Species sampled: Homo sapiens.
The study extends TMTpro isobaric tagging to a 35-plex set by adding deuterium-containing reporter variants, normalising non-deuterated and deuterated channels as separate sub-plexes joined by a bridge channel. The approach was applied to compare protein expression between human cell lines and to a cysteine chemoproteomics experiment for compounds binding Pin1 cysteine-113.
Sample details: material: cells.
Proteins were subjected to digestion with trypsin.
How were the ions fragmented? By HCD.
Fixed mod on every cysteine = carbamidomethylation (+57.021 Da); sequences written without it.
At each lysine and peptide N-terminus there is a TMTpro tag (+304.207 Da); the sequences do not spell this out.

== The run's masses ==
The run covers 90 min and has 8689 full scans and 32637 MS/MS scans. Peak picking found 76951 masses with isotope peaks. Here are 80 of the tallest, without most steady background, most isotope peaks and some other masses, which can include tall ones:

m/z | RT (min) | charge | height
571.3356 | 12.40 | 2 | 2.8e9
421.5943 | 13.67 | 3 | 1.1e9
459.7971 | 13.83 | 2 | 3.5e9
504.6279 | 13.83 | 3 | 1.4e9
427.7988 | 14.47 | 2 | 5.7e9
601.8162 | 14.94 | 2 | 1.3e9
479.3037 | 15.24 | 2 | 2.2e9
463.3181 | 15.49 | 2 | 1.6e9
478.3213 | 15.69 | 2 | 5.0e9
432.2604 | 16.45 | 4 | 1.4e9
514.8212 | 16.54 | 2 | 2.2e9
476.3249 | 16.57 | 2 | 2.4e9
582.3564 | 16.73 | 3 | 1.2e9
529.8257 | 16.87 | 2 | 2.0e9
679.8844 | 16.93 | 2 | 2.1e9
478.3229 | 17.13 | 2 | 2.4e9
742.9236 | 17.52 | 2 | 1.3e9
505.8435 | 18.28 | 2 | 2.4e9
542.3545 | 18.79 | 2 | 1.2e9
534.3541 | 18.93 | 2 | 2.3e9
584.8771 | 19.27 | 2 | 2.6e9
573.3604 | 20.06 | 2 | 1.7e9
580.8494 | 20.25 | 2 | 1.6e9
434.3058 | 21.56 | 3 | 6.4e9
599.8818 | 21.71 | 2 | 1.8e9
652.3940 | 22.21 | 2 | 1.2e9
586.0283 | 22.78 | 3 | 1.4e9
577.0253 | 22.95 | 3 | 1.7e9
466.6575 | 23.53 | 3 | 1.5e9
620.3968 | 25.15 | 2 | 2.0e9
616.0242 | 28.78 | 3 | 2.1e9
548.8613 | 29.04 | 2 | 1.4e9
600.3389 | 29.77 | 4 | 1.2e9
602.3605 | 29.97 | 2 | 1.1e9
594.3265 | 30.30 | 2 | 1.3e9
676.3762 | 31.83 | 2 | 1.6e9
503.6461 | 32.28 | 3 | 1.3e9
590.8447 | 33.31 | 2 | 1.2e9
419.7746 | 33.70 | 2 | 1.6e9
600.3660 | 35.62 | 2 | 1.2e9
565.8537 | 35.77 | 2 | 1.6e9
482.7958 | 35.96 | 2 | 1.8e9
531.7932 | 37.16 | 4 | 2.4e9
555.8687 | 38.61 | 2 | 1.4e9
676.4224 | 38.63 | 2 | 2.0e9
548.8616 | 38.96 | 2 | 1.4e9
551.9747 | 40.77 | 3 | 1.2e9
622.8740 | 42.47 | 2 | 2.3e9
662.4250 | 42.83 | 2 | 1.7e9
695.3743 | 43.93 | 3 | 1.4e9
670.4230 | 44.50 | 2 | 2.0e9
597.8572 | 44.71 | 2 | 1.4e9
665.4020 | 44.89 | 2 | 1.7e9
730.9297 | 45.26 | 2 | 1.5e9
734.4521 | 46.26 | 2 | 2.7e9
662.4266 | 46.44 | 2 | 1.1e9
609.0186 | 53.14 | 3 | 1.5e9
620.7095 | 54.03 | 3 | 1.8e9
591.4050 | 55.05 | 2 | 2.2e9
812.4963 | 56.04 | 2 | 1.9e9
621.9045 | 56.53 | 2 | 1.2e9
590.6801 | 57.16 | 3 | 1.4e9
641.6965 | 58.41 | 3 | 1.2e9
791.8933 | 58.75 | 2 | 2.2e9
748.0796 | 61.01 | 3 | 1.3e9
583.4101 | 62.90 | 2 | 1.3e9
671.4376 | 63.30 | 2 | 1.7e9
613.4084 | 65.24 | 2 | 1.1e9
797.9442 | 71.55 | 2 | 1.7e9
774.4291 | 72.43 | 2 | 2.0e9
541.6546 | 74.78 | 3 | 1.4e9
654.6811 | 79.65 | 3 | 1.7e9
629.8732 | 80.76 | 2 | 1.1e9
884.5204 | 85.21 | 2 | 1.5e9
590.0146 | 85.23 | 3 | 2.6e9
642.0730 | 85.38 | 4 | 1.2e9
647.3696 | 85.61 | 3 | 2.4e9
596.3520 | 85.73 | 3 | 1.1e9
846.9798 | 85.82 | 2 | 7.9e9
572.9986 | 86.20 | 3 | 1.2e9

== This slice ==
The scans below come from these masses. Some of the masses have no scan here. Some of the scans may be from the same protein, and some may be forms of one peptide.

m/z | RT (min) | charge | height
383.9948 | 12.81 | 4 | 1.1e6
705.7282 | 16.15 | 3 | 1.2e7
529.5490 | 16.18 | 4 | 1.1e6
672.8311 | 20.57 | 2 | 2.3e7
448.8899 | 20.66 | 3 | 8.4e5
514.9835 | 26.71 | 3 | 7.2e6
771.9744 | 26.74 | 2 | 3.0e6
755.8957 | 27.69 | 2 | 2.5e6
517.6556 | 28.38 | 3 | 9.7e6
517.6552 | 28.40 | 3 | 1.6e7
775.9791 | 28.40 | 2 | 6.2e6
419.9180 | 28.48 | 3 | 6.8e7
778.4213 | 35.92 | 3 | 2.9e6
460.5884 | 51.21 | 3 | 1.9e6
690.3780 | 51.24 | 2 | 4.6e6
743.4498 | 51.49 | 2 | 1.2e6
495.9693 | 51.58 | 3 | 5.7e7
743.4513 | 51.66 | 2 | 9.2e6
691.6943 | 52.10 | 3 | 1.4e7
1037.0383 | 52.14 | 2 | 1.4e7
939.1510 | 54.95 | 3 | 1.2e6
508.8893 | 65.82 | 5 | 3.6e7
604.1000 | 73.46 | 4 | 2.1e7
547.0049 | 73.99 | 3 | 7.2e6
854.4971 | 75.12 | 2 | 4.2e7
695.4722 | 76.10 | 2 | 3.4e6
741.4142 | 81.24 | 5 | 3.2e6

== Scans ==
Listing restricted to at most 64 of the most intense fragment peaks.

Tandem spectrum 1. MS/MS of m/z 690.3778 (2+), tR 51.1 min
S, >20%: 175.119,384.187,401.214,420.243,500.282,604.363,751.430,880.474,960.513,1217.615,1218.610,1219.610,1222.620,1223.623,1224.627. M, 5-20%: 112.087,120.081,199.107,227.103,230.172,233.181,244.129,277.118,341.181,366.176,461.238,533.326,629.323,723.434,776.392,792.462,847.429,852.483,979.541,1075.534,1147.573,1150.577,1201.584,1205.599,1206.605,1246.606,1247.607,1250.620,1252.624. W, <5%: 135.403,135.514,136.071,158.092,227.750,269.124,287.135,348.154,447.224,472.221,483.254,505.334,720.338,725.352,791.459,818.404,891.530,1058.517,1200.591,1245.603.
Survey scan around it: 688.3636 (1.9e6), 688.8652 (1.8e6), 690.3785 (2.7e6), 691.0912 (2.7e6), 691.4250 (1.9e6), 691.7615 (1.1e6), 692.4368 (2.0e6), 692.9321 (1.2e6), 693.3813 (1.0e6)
Assigned peaks: 960.513 y8, 500.282 y4, 175.119 y1, 880.474 b5, 384.187 y3-NH3, 401.214 y3, 604.363 b3, 420.243 b1, 751.430 b4, 979.541 b6, 120.081 immonium F, 227.103 internal-PE, 533.326 b2, 847.429 y7, 852.483 a5, 776.392 y6, 277.118 internal-FE, 723.434 a4, 112.087 immonium R-NH3, 461.238 internal-LAFE, 629.323 y5, 199.107 internal-PE-CO, 483.254 y4-NH3, 287.135 y2-NH3, 158.092 y1-NH3, 348.154 internal-AFE, 447.224 internal-AFEV, 505.334 a2
Best candidate: DLAFEVPER
Certainty: 0.99
Next best: none

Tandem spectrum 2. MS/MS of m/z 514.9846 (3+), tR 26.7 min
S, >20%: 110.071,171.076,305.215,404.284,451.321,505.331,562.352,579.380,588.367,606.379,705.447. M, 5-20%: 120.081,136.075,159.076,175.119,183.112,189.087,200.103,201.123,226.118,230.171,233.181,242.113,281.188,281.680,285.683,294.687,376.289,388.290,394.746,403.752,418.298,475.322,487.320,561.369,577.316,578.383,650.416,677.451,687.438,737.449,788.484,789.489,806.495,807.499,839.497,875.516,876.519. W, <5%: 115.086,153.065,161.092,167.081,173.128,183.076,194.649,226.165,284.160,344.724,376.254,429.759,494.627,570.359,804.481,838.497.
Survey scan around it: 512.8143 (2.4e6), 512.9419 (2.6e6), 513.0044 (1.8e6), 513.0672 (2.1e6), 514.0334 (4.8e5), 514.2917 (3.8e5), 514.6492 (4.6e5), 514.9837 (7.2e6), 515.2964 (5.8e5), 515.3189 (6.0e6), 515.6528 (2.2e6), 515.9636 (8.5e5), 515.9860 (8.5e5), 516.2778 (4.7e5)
Assigned peaks: 606.379 b3, 451.321 y1, 588.367 b3-H2O, 579.380 y2, 562.352 y2-NH3, 404.284 b1, 705.447 b4, 505.331 b2, 305.215 whole tag, 171.076 internal-TS-H2O, 650.416 y3, 487.320 b2-H2O, 737.449 y4, 687.438 b4-H2O, 281.680 y2-NH3++, 159.076 internal-SA, 376.289 a1, 677.451 a4, 788.484 b5-H2O, 578.383 a3, 183.112 internal-TV-H2O, 561.369 y2-H2O, 875.516 b6-H2O, 806.495 b5, 201.123 internal-TV, 200.103 internal-AQ, 189.087 internal-TS, 161.092 internal-TS-CO, 226.165 y1++, 173.128 internal-TV-CO, 838.497 y5
Best candidate: VTTVTSAQK
Certainty: 0.99
Next best: none

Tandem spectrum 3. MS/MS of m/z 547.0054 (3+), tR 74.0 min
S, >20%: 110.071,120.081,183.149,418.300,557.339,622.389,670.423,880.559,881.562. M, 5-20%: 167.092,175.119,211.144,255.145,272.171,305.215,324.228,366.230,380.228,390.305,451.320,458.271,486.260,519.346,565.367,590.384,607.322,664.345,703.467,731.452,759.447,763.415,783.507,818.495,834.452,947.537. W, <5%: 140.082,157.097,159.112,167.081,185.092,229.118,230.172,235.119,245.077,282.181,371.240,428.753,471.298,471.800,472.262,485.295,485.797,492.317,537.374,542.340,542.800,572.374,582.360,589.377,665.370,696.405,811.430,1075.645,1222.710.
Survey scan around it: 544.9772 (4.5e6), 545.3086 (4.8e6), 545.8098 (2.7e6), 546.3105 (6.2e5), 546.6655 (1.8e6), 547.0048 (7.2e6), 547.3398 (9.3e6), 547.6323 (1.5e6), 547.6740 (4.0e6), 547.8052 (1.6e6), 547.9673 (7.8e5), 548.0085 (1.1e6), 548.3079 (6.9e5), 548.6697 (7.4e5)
Assigned peaks: 110.071 immonium H, 120.081 immonium F, 622.389 b3, 670.423 y6, 881.562 y8 iso1, 183.149 internal-PL-CO, 880.559 y8, 418.300 b1, 557.339 y5, 211.144 internal-PL, 255.145 y2-NH3, 783.507 y7, 458.271 y4, 565.367 b2, 380.228 b4++, 731.452 a4, 759.447 b4, 390.305 a1, 272.171 y2, 305.215 whole tag, 324.228 internal-PLL, 175.119 y1, 485.295 b6++, 235.119 internal-HP, 582.360 b8-H2O++, 537.374 a2, 371.240 y3, 428.753 b5++
Best candidate: LFGHPLLVSVPR
Certainty: 0.99
Next best: none

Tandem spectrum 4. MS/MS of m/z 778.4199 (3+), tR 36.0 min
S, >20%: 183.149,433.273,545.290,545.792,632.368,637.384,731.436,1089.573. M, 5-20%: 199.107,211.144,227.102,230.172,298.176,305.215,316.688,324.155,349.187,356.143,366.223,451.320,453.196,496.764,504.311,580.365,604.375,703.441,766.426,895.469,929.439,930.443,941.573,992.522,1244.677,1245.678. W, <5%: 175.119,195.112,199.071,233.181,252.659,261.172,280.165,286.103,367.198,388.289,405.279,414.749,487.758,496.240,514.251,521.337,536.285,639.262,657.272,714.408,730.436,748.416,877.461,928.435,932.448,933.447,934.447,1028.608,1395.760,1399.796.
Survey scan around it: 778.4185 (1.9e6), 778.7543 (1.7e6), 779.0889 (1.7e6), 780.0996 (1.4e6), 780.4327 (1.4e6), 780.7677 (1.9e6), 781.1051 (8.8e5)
Assigned peaks: 731.436 b4, 632.368 b3, 545.792 y7++ iso1, 545.290 y7++, 1089.573 y7, 637.384 y3, 183.149 internal-PI-CO, 433.273 b1, 992.522 y6, 451.320 y1, 496.764 y6++, 766.426 y4, 703.441 a4, 504.311 b2, 227.102 internal-EP, 298.176 internal-PIS, 211.144 internal-PI, 199.107 internal-EP-CO, 895.469 y5, 604.375 a3, 305.215 whole tag, 453.196 internal-EPPE, 941.573 b6, 1245.678 b9 iso1, 324.155 internal-EPP, 580.365 y2, 1244.677 b9, 356.143 internal-PEE, 195.112 internal-PP, 280.165 internal-PIS-H2O, 748.416 y4-H2O, 536.285 y7-H2O++, 877.461 y5-H2O, 405.279 a1, 514.251 internal-PISSE, 1028.608 b7, 639.262 internal-PPEEGE, 487.758 y6-H2O++, 714.408 b4-NH3
Best candidate: QAQVPISSEPPEEGEK
Certainty: 0.99
Next best: none

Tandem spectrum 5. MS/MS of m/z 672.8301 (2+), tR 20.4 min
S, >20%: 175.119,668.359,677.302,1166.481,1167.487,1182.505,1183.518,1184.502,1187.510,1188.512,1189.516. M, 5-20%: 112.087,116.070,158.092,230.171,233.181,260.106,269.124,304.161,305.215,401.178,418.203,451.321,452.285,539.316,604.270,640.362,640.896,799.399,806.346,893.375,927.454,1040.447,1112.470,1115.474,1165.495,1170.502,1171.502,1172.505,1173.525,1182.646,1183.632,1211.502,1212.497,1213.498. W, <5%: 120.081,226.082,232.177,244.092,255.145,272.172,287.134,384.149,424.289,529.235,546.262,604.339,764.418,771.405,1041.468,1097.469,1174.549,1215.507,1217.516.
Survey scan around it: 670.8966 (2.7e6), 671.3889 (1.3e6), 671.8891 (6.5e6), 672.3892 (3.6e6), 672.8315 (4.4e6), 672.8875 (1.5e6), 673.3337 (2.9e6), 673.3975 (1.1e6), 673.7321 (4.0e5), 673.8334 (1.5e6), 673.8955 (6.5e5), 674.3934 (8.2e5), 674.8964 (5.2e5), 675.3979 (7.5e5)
Assigned peaks: 175.119 y1, 668.359 b3, 677.302 y5, 799.399 b4, 893.375 y7, 401.178 y3-NH3, 305.215 whole tag, 452.285 b1, 158.092 y1-NH3, 304.161 y2, 927.454 b5, 112.087 immonium R-NH3, 539.316 b2, 640.362 a3, 806.346 y6, 418.203 y3, 529.235 y4-NH3, 546.262 y4, 424.289 a1, 287.134 y2-NH3, 120.081 immonium F, 771.405 a4
Best candidate: FSEMQNER
Certainty: 0.99
Next best: none

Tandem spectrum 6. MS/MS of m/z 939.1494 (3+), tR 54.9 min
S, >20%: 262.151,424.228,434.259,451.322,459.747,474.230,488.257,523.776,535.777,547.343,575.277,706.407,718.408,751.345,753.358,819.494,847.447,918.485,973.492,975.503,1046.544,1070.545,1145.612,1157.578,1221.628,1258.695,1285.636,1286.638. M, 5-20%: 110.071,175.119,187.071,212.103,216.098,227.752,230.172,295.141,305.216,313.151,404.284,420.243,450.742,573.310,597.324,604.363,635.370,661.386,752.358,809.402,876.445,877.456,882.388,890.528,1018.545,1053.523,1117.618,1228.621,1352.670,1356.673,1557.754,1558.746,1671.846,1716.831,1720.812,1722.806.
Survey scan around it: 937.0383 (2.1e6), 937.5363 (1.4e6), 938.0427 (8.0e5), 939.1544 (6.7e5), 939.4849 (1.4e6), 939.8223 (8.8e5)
Assigned peaks: 262.151 y2, 1046.544 b9, 1070.545 y10, 1145.612 b10, 847.447 b6, 1286.638 y13 iso1, 1285.636 y13, 975.503 b8, 474.230 y4, 1157.578 y11, 535.777 y10++, 434.259 b1, 547.343 b2, 575.277 y5, 718.408 b5, 973.492 y9, 1258.695 b11, 918.485 b7, 1558.746 y17 iso1, 313.151 internal-GASP, 661.386 b4, 305.216 whole tag, 1557.754 y17, 604.363 b3, 1228.621 y12, 1018.545 a9, 175.119 y1, 597.324 internal-PPSTLT, 216.098 internal-GSA, 187.071 internal-GE, 1356.673 y14, 876.445 y8, 1053.523 y10-NH3, 1117.618 a10
Best candidate: EIGGGEAGAVIGGSAGASPPSTLTPDSR
Certainty: 0.99
Next best: none

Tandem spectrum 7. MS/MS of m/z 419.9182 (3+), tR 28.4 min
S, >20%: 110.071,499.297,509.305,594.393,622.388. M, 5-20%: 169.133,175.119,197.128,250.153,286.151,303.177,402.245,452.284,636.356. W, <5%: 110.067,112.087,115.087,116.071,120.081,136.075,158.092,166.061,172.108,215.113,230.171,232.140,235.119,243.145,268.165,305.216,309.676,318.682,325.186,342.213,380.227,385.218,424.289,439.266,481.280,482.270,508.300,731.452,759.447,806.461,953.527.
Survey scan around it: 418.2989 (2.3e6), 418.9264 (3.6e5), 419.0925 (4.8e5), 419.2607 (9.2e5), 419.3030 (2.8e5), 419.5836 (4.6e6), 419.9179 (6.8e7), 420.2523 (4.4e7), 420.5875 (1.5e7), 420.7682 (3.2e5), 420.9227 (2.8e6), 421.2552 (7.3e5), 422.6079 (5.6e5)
Assigned peaks: 110.071 immonium H, 499.297 y5, 509.305 b2, 622.388 b3, 594.393 a3, 169.133 internal-PV-CO, 303.177 y3, 402.245 y4, 452.284 b1, 175.119 y1, 197.128 internal-PV, 250.153 y5++, 636.356 y6, 286.151 y3-NH3, 158.092 y1-NH3, 482.270 y5-NH3, 806.461 y8, 268.165 internal-PVA, 215.113 y2-NH3, 112.087 immonium R-NH3, 424.289 a1, 318.682 y6++, 120.081 immonium F, 232.140 y2, 305.216 whole tag, 731.452 a4, 235.119 internal-HP, 759.447 b4, 380.227 b4++, 385.218 y4-NH3, 325.186 internal-PVAG
Best candidate: FGIHPVAGR
Certainty: 0.99
Next best: none

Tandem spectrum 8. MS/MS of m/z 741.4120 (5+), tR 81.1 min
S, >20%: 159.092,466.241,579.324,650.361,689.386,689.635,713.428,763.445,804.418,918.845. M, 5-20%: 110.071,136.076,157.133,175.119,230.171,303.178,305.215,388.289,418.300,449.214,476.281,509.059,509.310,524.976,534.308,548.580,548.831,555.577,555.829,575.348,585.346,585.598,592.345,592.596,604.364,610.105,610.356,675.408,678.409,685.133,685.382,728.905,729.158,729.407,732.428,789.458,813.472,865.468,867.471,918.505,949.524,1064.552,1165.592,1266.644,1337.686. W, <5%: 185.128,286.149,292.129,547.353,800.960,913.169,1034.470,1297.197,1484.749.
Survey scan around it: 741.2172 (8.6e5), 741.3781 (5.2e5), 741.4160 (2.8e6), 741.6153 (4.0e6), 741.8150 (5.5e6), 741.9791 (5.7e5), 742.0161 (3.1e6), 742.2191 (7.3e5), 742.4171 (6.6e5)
Assigned peaks: 650.361 y5, 159.092 immonium W, 763.445 y6, 689.386 b4, 579.324 y4, 918.845 b16+++, 466.241 y3, 804.418 b5, 949.524 y7, 732.428 b8++, 175.119 y1, 110.071 immonium H, 305.215 whole tag, 678.409 b10+++, 476.281 b2, 675.408 b7++, 575.348 b3, 1064.552 y8, 136.076 immonium Y, 534.308 b9+++, 157.133 internal-IA-CO, 449.214 y3-NH3, 1266.644 y10, 1165.592 y9, 789.458 b12+++, 303.178 y2, 1337.686 y11, 286.149 y2-NH3, 292.129 internal-YQ, 547.353 a3, 185.128 internal-IA, 1484.749 y12, 800.960 b9++
Best candidate: NGVNDIKNHKWFATTDWIAIYQR
Certainty: 0.99
Next best: none

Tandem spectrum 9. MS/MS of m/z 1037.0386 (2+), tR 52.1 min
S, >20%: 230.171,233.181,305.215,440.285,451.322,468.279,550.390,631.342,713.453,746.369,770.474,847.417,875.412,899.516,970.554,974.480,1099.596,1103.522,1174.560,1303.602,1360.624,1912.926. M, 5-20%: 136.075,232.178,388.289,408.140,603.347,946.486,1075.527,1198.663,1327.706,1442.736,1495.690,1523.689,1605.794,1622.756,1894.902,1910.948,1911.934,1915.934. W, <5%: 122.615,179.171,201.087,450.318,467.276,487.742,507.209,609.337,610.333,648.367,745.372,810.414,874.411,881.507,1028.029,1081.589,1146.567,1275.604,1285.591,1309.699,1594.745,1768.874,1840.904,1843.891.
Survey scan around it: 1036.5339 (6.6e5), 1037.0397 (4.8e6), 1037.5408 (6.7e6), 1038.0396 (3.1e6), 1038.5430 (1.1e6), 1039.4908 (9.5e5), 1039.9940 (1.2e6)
Assigned peaks: 451.322 y1, 875.412 b4, 746.369 b3, 468.279 b1, 1103.522 b6, 770.474 y4, 974.480 b5, 550.390 y2, 1303.602 b8, 305.215 whole tag, 1174.560 b7, 440.285 a1, 970.554 y6, 1360.624 b9, 1099.596 y7, 631.342 b2, 899.516 y5, 713.453 y3, 847.417 a4, 1523.689 b10, 946.486 a5, 1327.706 y9, 136.075 immonium Y, 1495.690 a10, 1622.756 b11, 1198.663 y8, 1605.794 y11, 603.347 a2, 1442.736 y10, 1075.527 a6, 408.140 internal-YDE, 1081.589 y7-H2O, 1309.699 y9-H2O, 881.507 y5-H2O, 1275.604 a8, 1285.591 b8-H2O, 201.087 internal-EA, 1028.029 precursor-H2O++, 507.209 internal-YDEV, 1146.567 a7
Best candidate: YYDEVEAEGYVK
Certainty: 0.99
Next best: none

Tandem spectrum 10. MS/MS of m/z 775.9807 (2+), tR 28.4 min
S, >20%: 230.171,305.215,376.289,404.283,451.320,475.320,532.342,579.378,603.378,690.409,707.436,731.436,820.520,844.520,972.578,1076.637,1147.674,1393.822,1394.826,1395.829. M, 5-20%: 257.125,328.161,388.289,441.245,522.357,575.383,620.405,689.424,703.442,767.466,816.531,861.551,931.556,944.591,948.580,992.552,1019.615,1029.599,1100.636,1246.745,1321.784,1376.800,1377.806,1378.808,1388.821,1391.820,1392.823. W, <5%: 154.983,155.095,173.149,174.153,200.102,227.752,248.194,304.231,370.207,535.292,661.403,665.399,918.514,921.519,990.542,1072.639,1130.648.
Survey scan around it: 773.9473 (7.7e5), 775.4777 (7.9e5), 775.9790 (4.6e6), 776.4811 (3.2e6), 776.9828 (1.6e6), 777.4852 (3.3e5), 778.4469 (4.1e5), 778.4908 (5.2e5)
Assigned peaks: 404.283 b1, 731.436 b5, 579.378 y3, 451.320 y1, 707.436 y4, 844.520 b6, 603.378 b4, 475.320 b2, 376.289 a1, 305.215 whole tag, 1147.674 y9, 972.578 b7, 820.520 y5, 532.342 b3, 690.409 y4-NH3, 1076.637 y8, 1029.599 b8, 522.357 y2, 1100.636 b9, 948.580 y6, 703.442 a5, 575.383 a4, 1019.615 y7, 689.424 y4-H2O, 328.161 internal-AGAQ, 931.556 y6-NH3, 767.466 precursor-NH3++, 441.245 internal-AQIQ, 257.125 internal-GAQ, 1130.648 y9-NH3, 1072.639 a9, 370.207 internal-QIQ, 200.102 internal-AQ
Best candidate: VAGAQIQGAK
Certainty: 0.99
Next best: none

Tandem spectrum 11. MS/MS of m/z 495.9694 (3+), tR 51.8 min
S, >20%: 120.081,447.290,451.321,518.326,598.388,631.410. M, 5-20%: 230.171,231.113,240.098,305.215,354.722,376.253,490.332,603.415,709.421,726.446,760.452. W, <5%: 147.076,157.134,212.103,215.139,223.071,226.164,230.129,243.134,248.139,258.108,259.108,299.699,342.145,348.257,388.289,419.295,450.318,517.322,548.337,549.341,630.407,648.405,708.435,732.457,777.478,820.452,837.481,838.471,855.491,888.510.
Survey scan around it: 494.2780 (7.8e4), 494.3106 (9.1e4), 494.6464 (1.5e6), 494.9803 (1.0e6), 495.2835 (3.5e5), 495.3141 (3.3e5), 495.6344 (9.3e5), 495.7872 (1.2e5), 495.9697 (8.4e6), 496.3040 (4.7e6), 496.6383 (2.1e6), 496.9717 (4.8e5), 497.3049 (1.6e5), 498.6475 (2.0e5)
Assigned peaks: 518.326 b3, 451.321 y1, 631.410 b4, 447.290 b2, 598.388 y2, 120.081 immonium F, 760.452 b5, 376.253 b1, 709.421 y3-NH3, 490.332 a3, 240.098 internal-EQ-H2O, 726.446 y3, 305.215 whole tag, 603.415 a4, 243.134 internal-LE, 299.699 y2++, 888.510 b6, 348.257 a1, 732.457 a5, 258.108 internal-EQ, 419.295 a2, 215.139 internal-LE-CO, 708.435 y3-H2O, 837.481 y4-H2O, 855.491 y4, 226.164 y1++, 838.471 y4-NH3
Best candidate: AAALEQFK
Certainty: 0.99
Next best: none

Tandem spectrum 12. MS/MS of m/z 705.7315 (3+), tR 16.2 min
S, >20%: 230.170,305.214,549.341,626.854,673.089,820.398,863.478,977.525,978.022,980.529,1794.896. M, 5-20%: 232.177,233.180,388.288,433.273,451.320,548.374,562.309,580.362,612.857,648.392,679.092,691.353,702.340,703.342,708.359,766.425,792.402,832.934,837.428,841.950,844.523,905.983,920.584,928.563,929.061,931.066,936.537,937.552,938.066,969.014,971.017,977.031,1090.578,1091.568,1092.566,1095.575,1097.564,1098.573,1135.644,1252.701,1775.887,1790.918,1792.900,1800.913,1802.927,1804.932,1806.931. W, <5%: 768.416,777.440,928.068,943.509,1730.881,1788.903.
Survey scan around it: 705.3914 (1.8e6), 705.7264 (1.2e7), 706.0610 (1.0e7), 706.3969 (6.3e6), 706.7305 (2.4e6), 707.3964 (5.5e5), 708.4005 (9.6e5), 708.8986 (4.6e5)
Assigned peaks: 863.478 y5, 626.854 b5++, 305.214 whole tag, 820.398 b4, 451.320 y1, 433.273 b1, 691.353 b3, 580.362 y2, 766.425 y4, 562.309 b2, 841.950 y9++, 1252.701 b5, 792.402 a4, 832.934 b9++, 648.392 y6++, 768.416 b8++, 777.440 y8++
Best candidate: QEEEKPGEEK
Certainty: 0.99
Next best: none

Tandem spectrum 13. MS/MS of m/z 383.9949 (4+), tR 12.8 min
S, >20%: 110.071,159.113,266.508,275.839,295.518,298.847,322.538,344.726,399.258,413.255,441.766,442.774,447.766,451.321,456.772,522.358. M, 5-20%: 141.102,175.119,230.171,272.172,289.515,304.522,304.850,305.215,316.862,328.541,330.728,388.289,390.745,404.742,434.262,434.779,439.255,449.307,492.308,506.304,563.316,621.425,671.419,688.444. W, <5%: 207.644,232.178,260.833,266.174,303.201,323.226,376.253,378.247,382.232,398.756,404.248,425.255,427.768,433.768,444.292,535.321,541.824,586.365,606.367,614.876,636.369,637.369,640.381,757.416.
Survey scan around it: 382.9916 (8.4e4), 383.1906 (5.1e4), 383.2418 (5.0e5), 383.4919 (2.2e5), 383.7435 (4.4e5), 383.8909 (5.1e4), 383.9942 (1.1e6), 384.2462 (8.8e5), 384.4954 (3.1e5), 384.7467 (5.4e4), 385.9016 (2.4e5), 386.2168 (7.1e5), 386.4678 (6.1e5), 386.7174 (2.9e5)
Assigned peaks: 522.358 y2, 451.321 y1, 110.071 immonium H, 413.255 b4++, 456.772 b5++, 344.726 b3++, 447.766 b5-H2O++, 275.839 b4+++, 305.215 whole tag, 404.742 b4-NH3++, 304.850 b5+++, 688.444 b3, 621.425 y3, 506.304 b6++, 671.419 b3-NH3, 541.824 b7++, 404.248 b4-H2O++
Best candidate: RLNHSVAK
Certainty: 0.95
Next best: none

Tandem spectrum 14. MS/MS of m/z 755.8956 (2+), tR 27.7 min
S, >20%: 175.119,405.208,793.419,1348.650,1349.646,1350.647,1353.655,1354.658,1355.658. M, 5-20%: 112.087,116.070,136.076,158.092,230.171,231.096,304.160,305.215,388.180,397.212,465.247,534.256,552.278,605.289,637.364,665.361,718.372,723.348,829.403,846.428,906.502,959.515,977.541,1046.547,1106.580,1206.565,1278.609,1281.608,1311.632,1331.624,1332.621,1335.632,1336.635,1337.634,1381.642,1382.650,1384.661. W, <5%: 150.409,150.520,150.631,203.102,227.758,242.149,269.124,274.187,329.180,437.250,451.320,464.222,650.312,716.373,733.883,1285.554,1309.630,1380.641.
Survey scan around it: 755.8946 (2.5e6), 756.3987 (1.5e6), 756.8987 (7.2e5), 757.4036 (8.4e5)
Assigned peaks: 175.119 y1, 793.419 b4, 405.208 y3, 665.361 b3, 1046.547 y9, 906.502 b5, 718.372 y6, 552.278 b2, 605.289 y5, 305.215 whole tag, 465.247 b1, 977.541 b6, 959.515 y8, 158.092 y1-NH3, 846.428 y7, 1106.580 b7, 388.180 y3-NH3, 534.256 y4, 304.160 y2, 112.087 immonium R-NH3, 637.364 a3, 829.403 y7-NH3, 329.180 internal-SLQ, 437.250 a1
Best candidate: CSLQLAETER
Certainty: 0.99
Next best: none

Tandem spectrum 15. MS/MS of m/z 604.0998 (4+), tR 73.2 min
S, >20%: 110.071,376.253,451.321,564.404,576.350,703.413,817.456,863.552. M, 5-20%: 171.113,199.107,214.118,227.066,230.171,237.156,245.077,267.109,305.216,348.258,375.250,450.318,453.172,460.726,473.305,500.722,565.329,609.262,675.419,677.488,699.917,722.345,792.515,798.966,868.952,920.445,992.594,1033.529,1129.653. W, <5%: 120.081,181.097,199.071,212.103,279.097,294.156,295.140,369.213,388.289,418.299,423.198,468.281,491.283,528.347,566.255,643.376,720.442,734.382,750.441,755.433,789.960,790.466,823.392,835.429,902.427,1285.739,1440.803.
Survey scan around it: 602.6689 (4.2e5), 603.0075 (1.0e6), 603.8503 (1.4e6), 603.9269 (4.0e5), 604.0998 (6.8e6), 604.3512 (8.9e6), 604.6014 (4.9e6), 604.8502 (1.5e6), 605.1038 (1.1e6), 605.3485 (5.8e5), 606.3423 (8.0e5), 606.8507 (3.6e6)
Assigned peaks: 376.253 b1, 451.321 y1, 564.404 y2, 703.413 b4, 576.350 a3, 110.071 immonium H, 863.552 y5, 817.456 b5, 798.966 y12++, 792.515 y4, 992.594 y6, 677.488 y3, 565.329 y7++, 1129.653 y7, 473.305 b2, 305.216 whole tag, 453.172 internal-HEAD, 267.109 internal-HE, 675.419 a4, 348.258 a1, 868.952 b14++, 171.113 internal-LG, 214.118 internal-VN, 199.107 internal-PT, 699.917 y10++, 750.441 y11++, 181.097 internal-PT-H2O, 369.213 internal-PTLG, 423.198 internal-GVHE, 790.466 y12-H2O++ iso1, 643.376 y9++, 1285.739 y9, 212.103 internal-NP, 468.281 internal-PTLGV, 294.156 internal-GVH, 789.960 y12-H2O++
Best candidate: APMVNPTLGVHEADLLK
Certainty: 0.99
Next best: none

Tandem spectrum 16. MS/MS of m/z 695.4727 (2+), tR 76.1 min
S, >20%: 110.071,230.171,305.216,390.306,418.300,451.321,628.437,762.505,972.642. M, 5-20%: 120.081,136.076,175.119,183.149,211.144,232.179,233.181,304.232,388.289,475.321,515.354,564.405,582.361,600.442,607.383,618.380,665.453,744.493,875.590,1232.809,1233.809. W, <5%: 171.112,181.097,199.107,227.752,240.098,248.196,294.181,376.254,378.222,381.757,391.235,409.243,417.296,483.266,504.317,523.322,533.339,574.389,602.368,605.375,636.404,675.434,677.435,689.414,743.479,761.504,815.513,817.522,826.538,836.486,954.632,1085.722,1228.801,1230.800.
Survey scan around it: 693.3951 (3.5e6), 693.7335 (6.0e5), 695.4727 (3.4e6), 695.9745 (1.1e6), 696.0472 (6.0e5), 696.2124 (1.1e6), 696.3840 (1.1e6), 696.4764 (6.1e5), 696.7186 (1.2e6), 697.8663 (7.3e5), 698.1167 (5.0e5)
Assigned peaks: 418.300 b1, 451.321 y1, 762.505 y4, 390.306 a1, 972.642 y6, 305.216 whole tag, 628.437 b3, 564.405 y2, 600.442 a3, 183.149 internal-PI-CO, 211.144 internal-PI, 665.453 y3, 515.354 b2, 875.590 y5, 744.493 y4-H2O, 181.097 internal-PT-H2O, 381.757 y4++, 826.538 b5, 199.107 internal-PT, 954.632 y6-H2O, 409.243 internal-PIPT, 171.112 internal-PT-CO
Best candidate: IPIPTLK
Certainty: 0.70
Next best: LPLPTIK [0.25]; IPLPTIK [0.05]
Mass alone cannot separate the I and L versions.

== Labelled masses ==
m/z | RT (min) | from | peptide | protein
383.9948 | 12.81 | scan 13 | RLNHSVAK | SNAPIN
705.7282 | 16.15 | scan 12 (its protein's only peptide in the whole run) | QEEEKPGEEK | CDC40 (rests on one peptide)
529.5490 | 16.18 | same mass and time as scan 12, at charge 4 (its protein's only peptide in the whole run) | QEEEKPGEEK | CDC40 (rests on one peptide)
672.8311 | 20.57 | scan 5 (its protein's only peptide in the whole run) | FSEMQNER | MTPAP (rests on one peptide)
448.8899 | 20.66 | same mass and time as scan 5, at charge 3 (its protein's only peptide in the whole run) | FSEMQNER | MTPAP (rests on one peptide)
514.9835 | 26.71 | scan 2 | VTTVTSAQK | KANSL3
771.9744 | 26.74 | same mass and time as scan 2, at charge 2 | VTTVTSAQK | KANSL3
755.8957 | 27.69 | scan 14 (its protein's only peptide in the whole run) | CSLQLAETER | NDUFAF5 (rests on one peptide)
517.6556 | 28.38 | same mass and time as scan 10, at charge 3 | VAGAQIQGAK | NNT
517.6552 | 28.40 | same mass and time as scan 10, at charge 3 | VAGAQIQGAK | NNT
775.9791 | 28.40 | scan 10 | VAGAQIQGAK | NNT
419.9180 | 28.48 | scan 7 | FGIHPVAGR | NNT
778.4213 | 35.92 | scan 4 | QAQVPISSEPPEEGEK | a variant or close relative of KANSL3
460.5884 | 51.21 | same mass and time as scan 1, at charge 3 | DLAFEVPER | KANSL3
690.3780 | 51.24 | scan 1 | DLAFEVPER | KANSL3
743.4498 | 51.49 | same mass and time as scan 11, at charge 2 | AAALEQFK | NNT
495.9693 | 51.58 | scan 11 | AAALEQFK | NNT
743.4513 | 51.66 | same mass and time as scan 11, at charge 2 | AAALEQFK | NNT
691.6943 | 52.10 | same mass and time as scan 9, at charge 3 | YYDEVEAEGYVK | USP11
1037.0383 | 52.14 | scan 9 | YYDEVEAEGYVK | USP11
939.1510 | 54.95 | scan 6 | EIGGGEAGAVIGGSAGASPPSTLTPDSR | MCL1
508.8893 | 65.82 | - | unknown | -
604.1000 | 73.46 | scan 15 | APMVNPTLGVHEADLLK | NNT
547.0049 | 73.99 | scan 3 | LFGHPLLVSVPR | USP11
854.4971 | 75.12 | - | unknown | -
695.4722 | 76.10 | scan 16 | IPIPTLK (I or L uncertain) | TMOD3 (or a close relative)
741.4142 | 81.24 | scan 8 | NGVNDIKNHKWFATTDWIAIYQR | PRKACA

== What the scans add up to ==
- Scans 1, 2 and 4: 3 peptides of KAT8 regulatory NSL complex subunit 3 (KANSL3, Q9P2N6) or of its close relatives.
- Scans 3 and 9: 2 peptides of Ubiquitin carboxyl-terminal hydrolase 11 (USP11, P51784). These scans cover residues 612-623 and 755-766 of its 963 residues.
- Scans 7, 10, 11 and 15: 4 peptides of NAD(P) transhydrogenase, mitochondrial (NNT, Q13423). These scans cover residues 108-117, 130-146, 260-267 and 960-968 of its 1086 residues.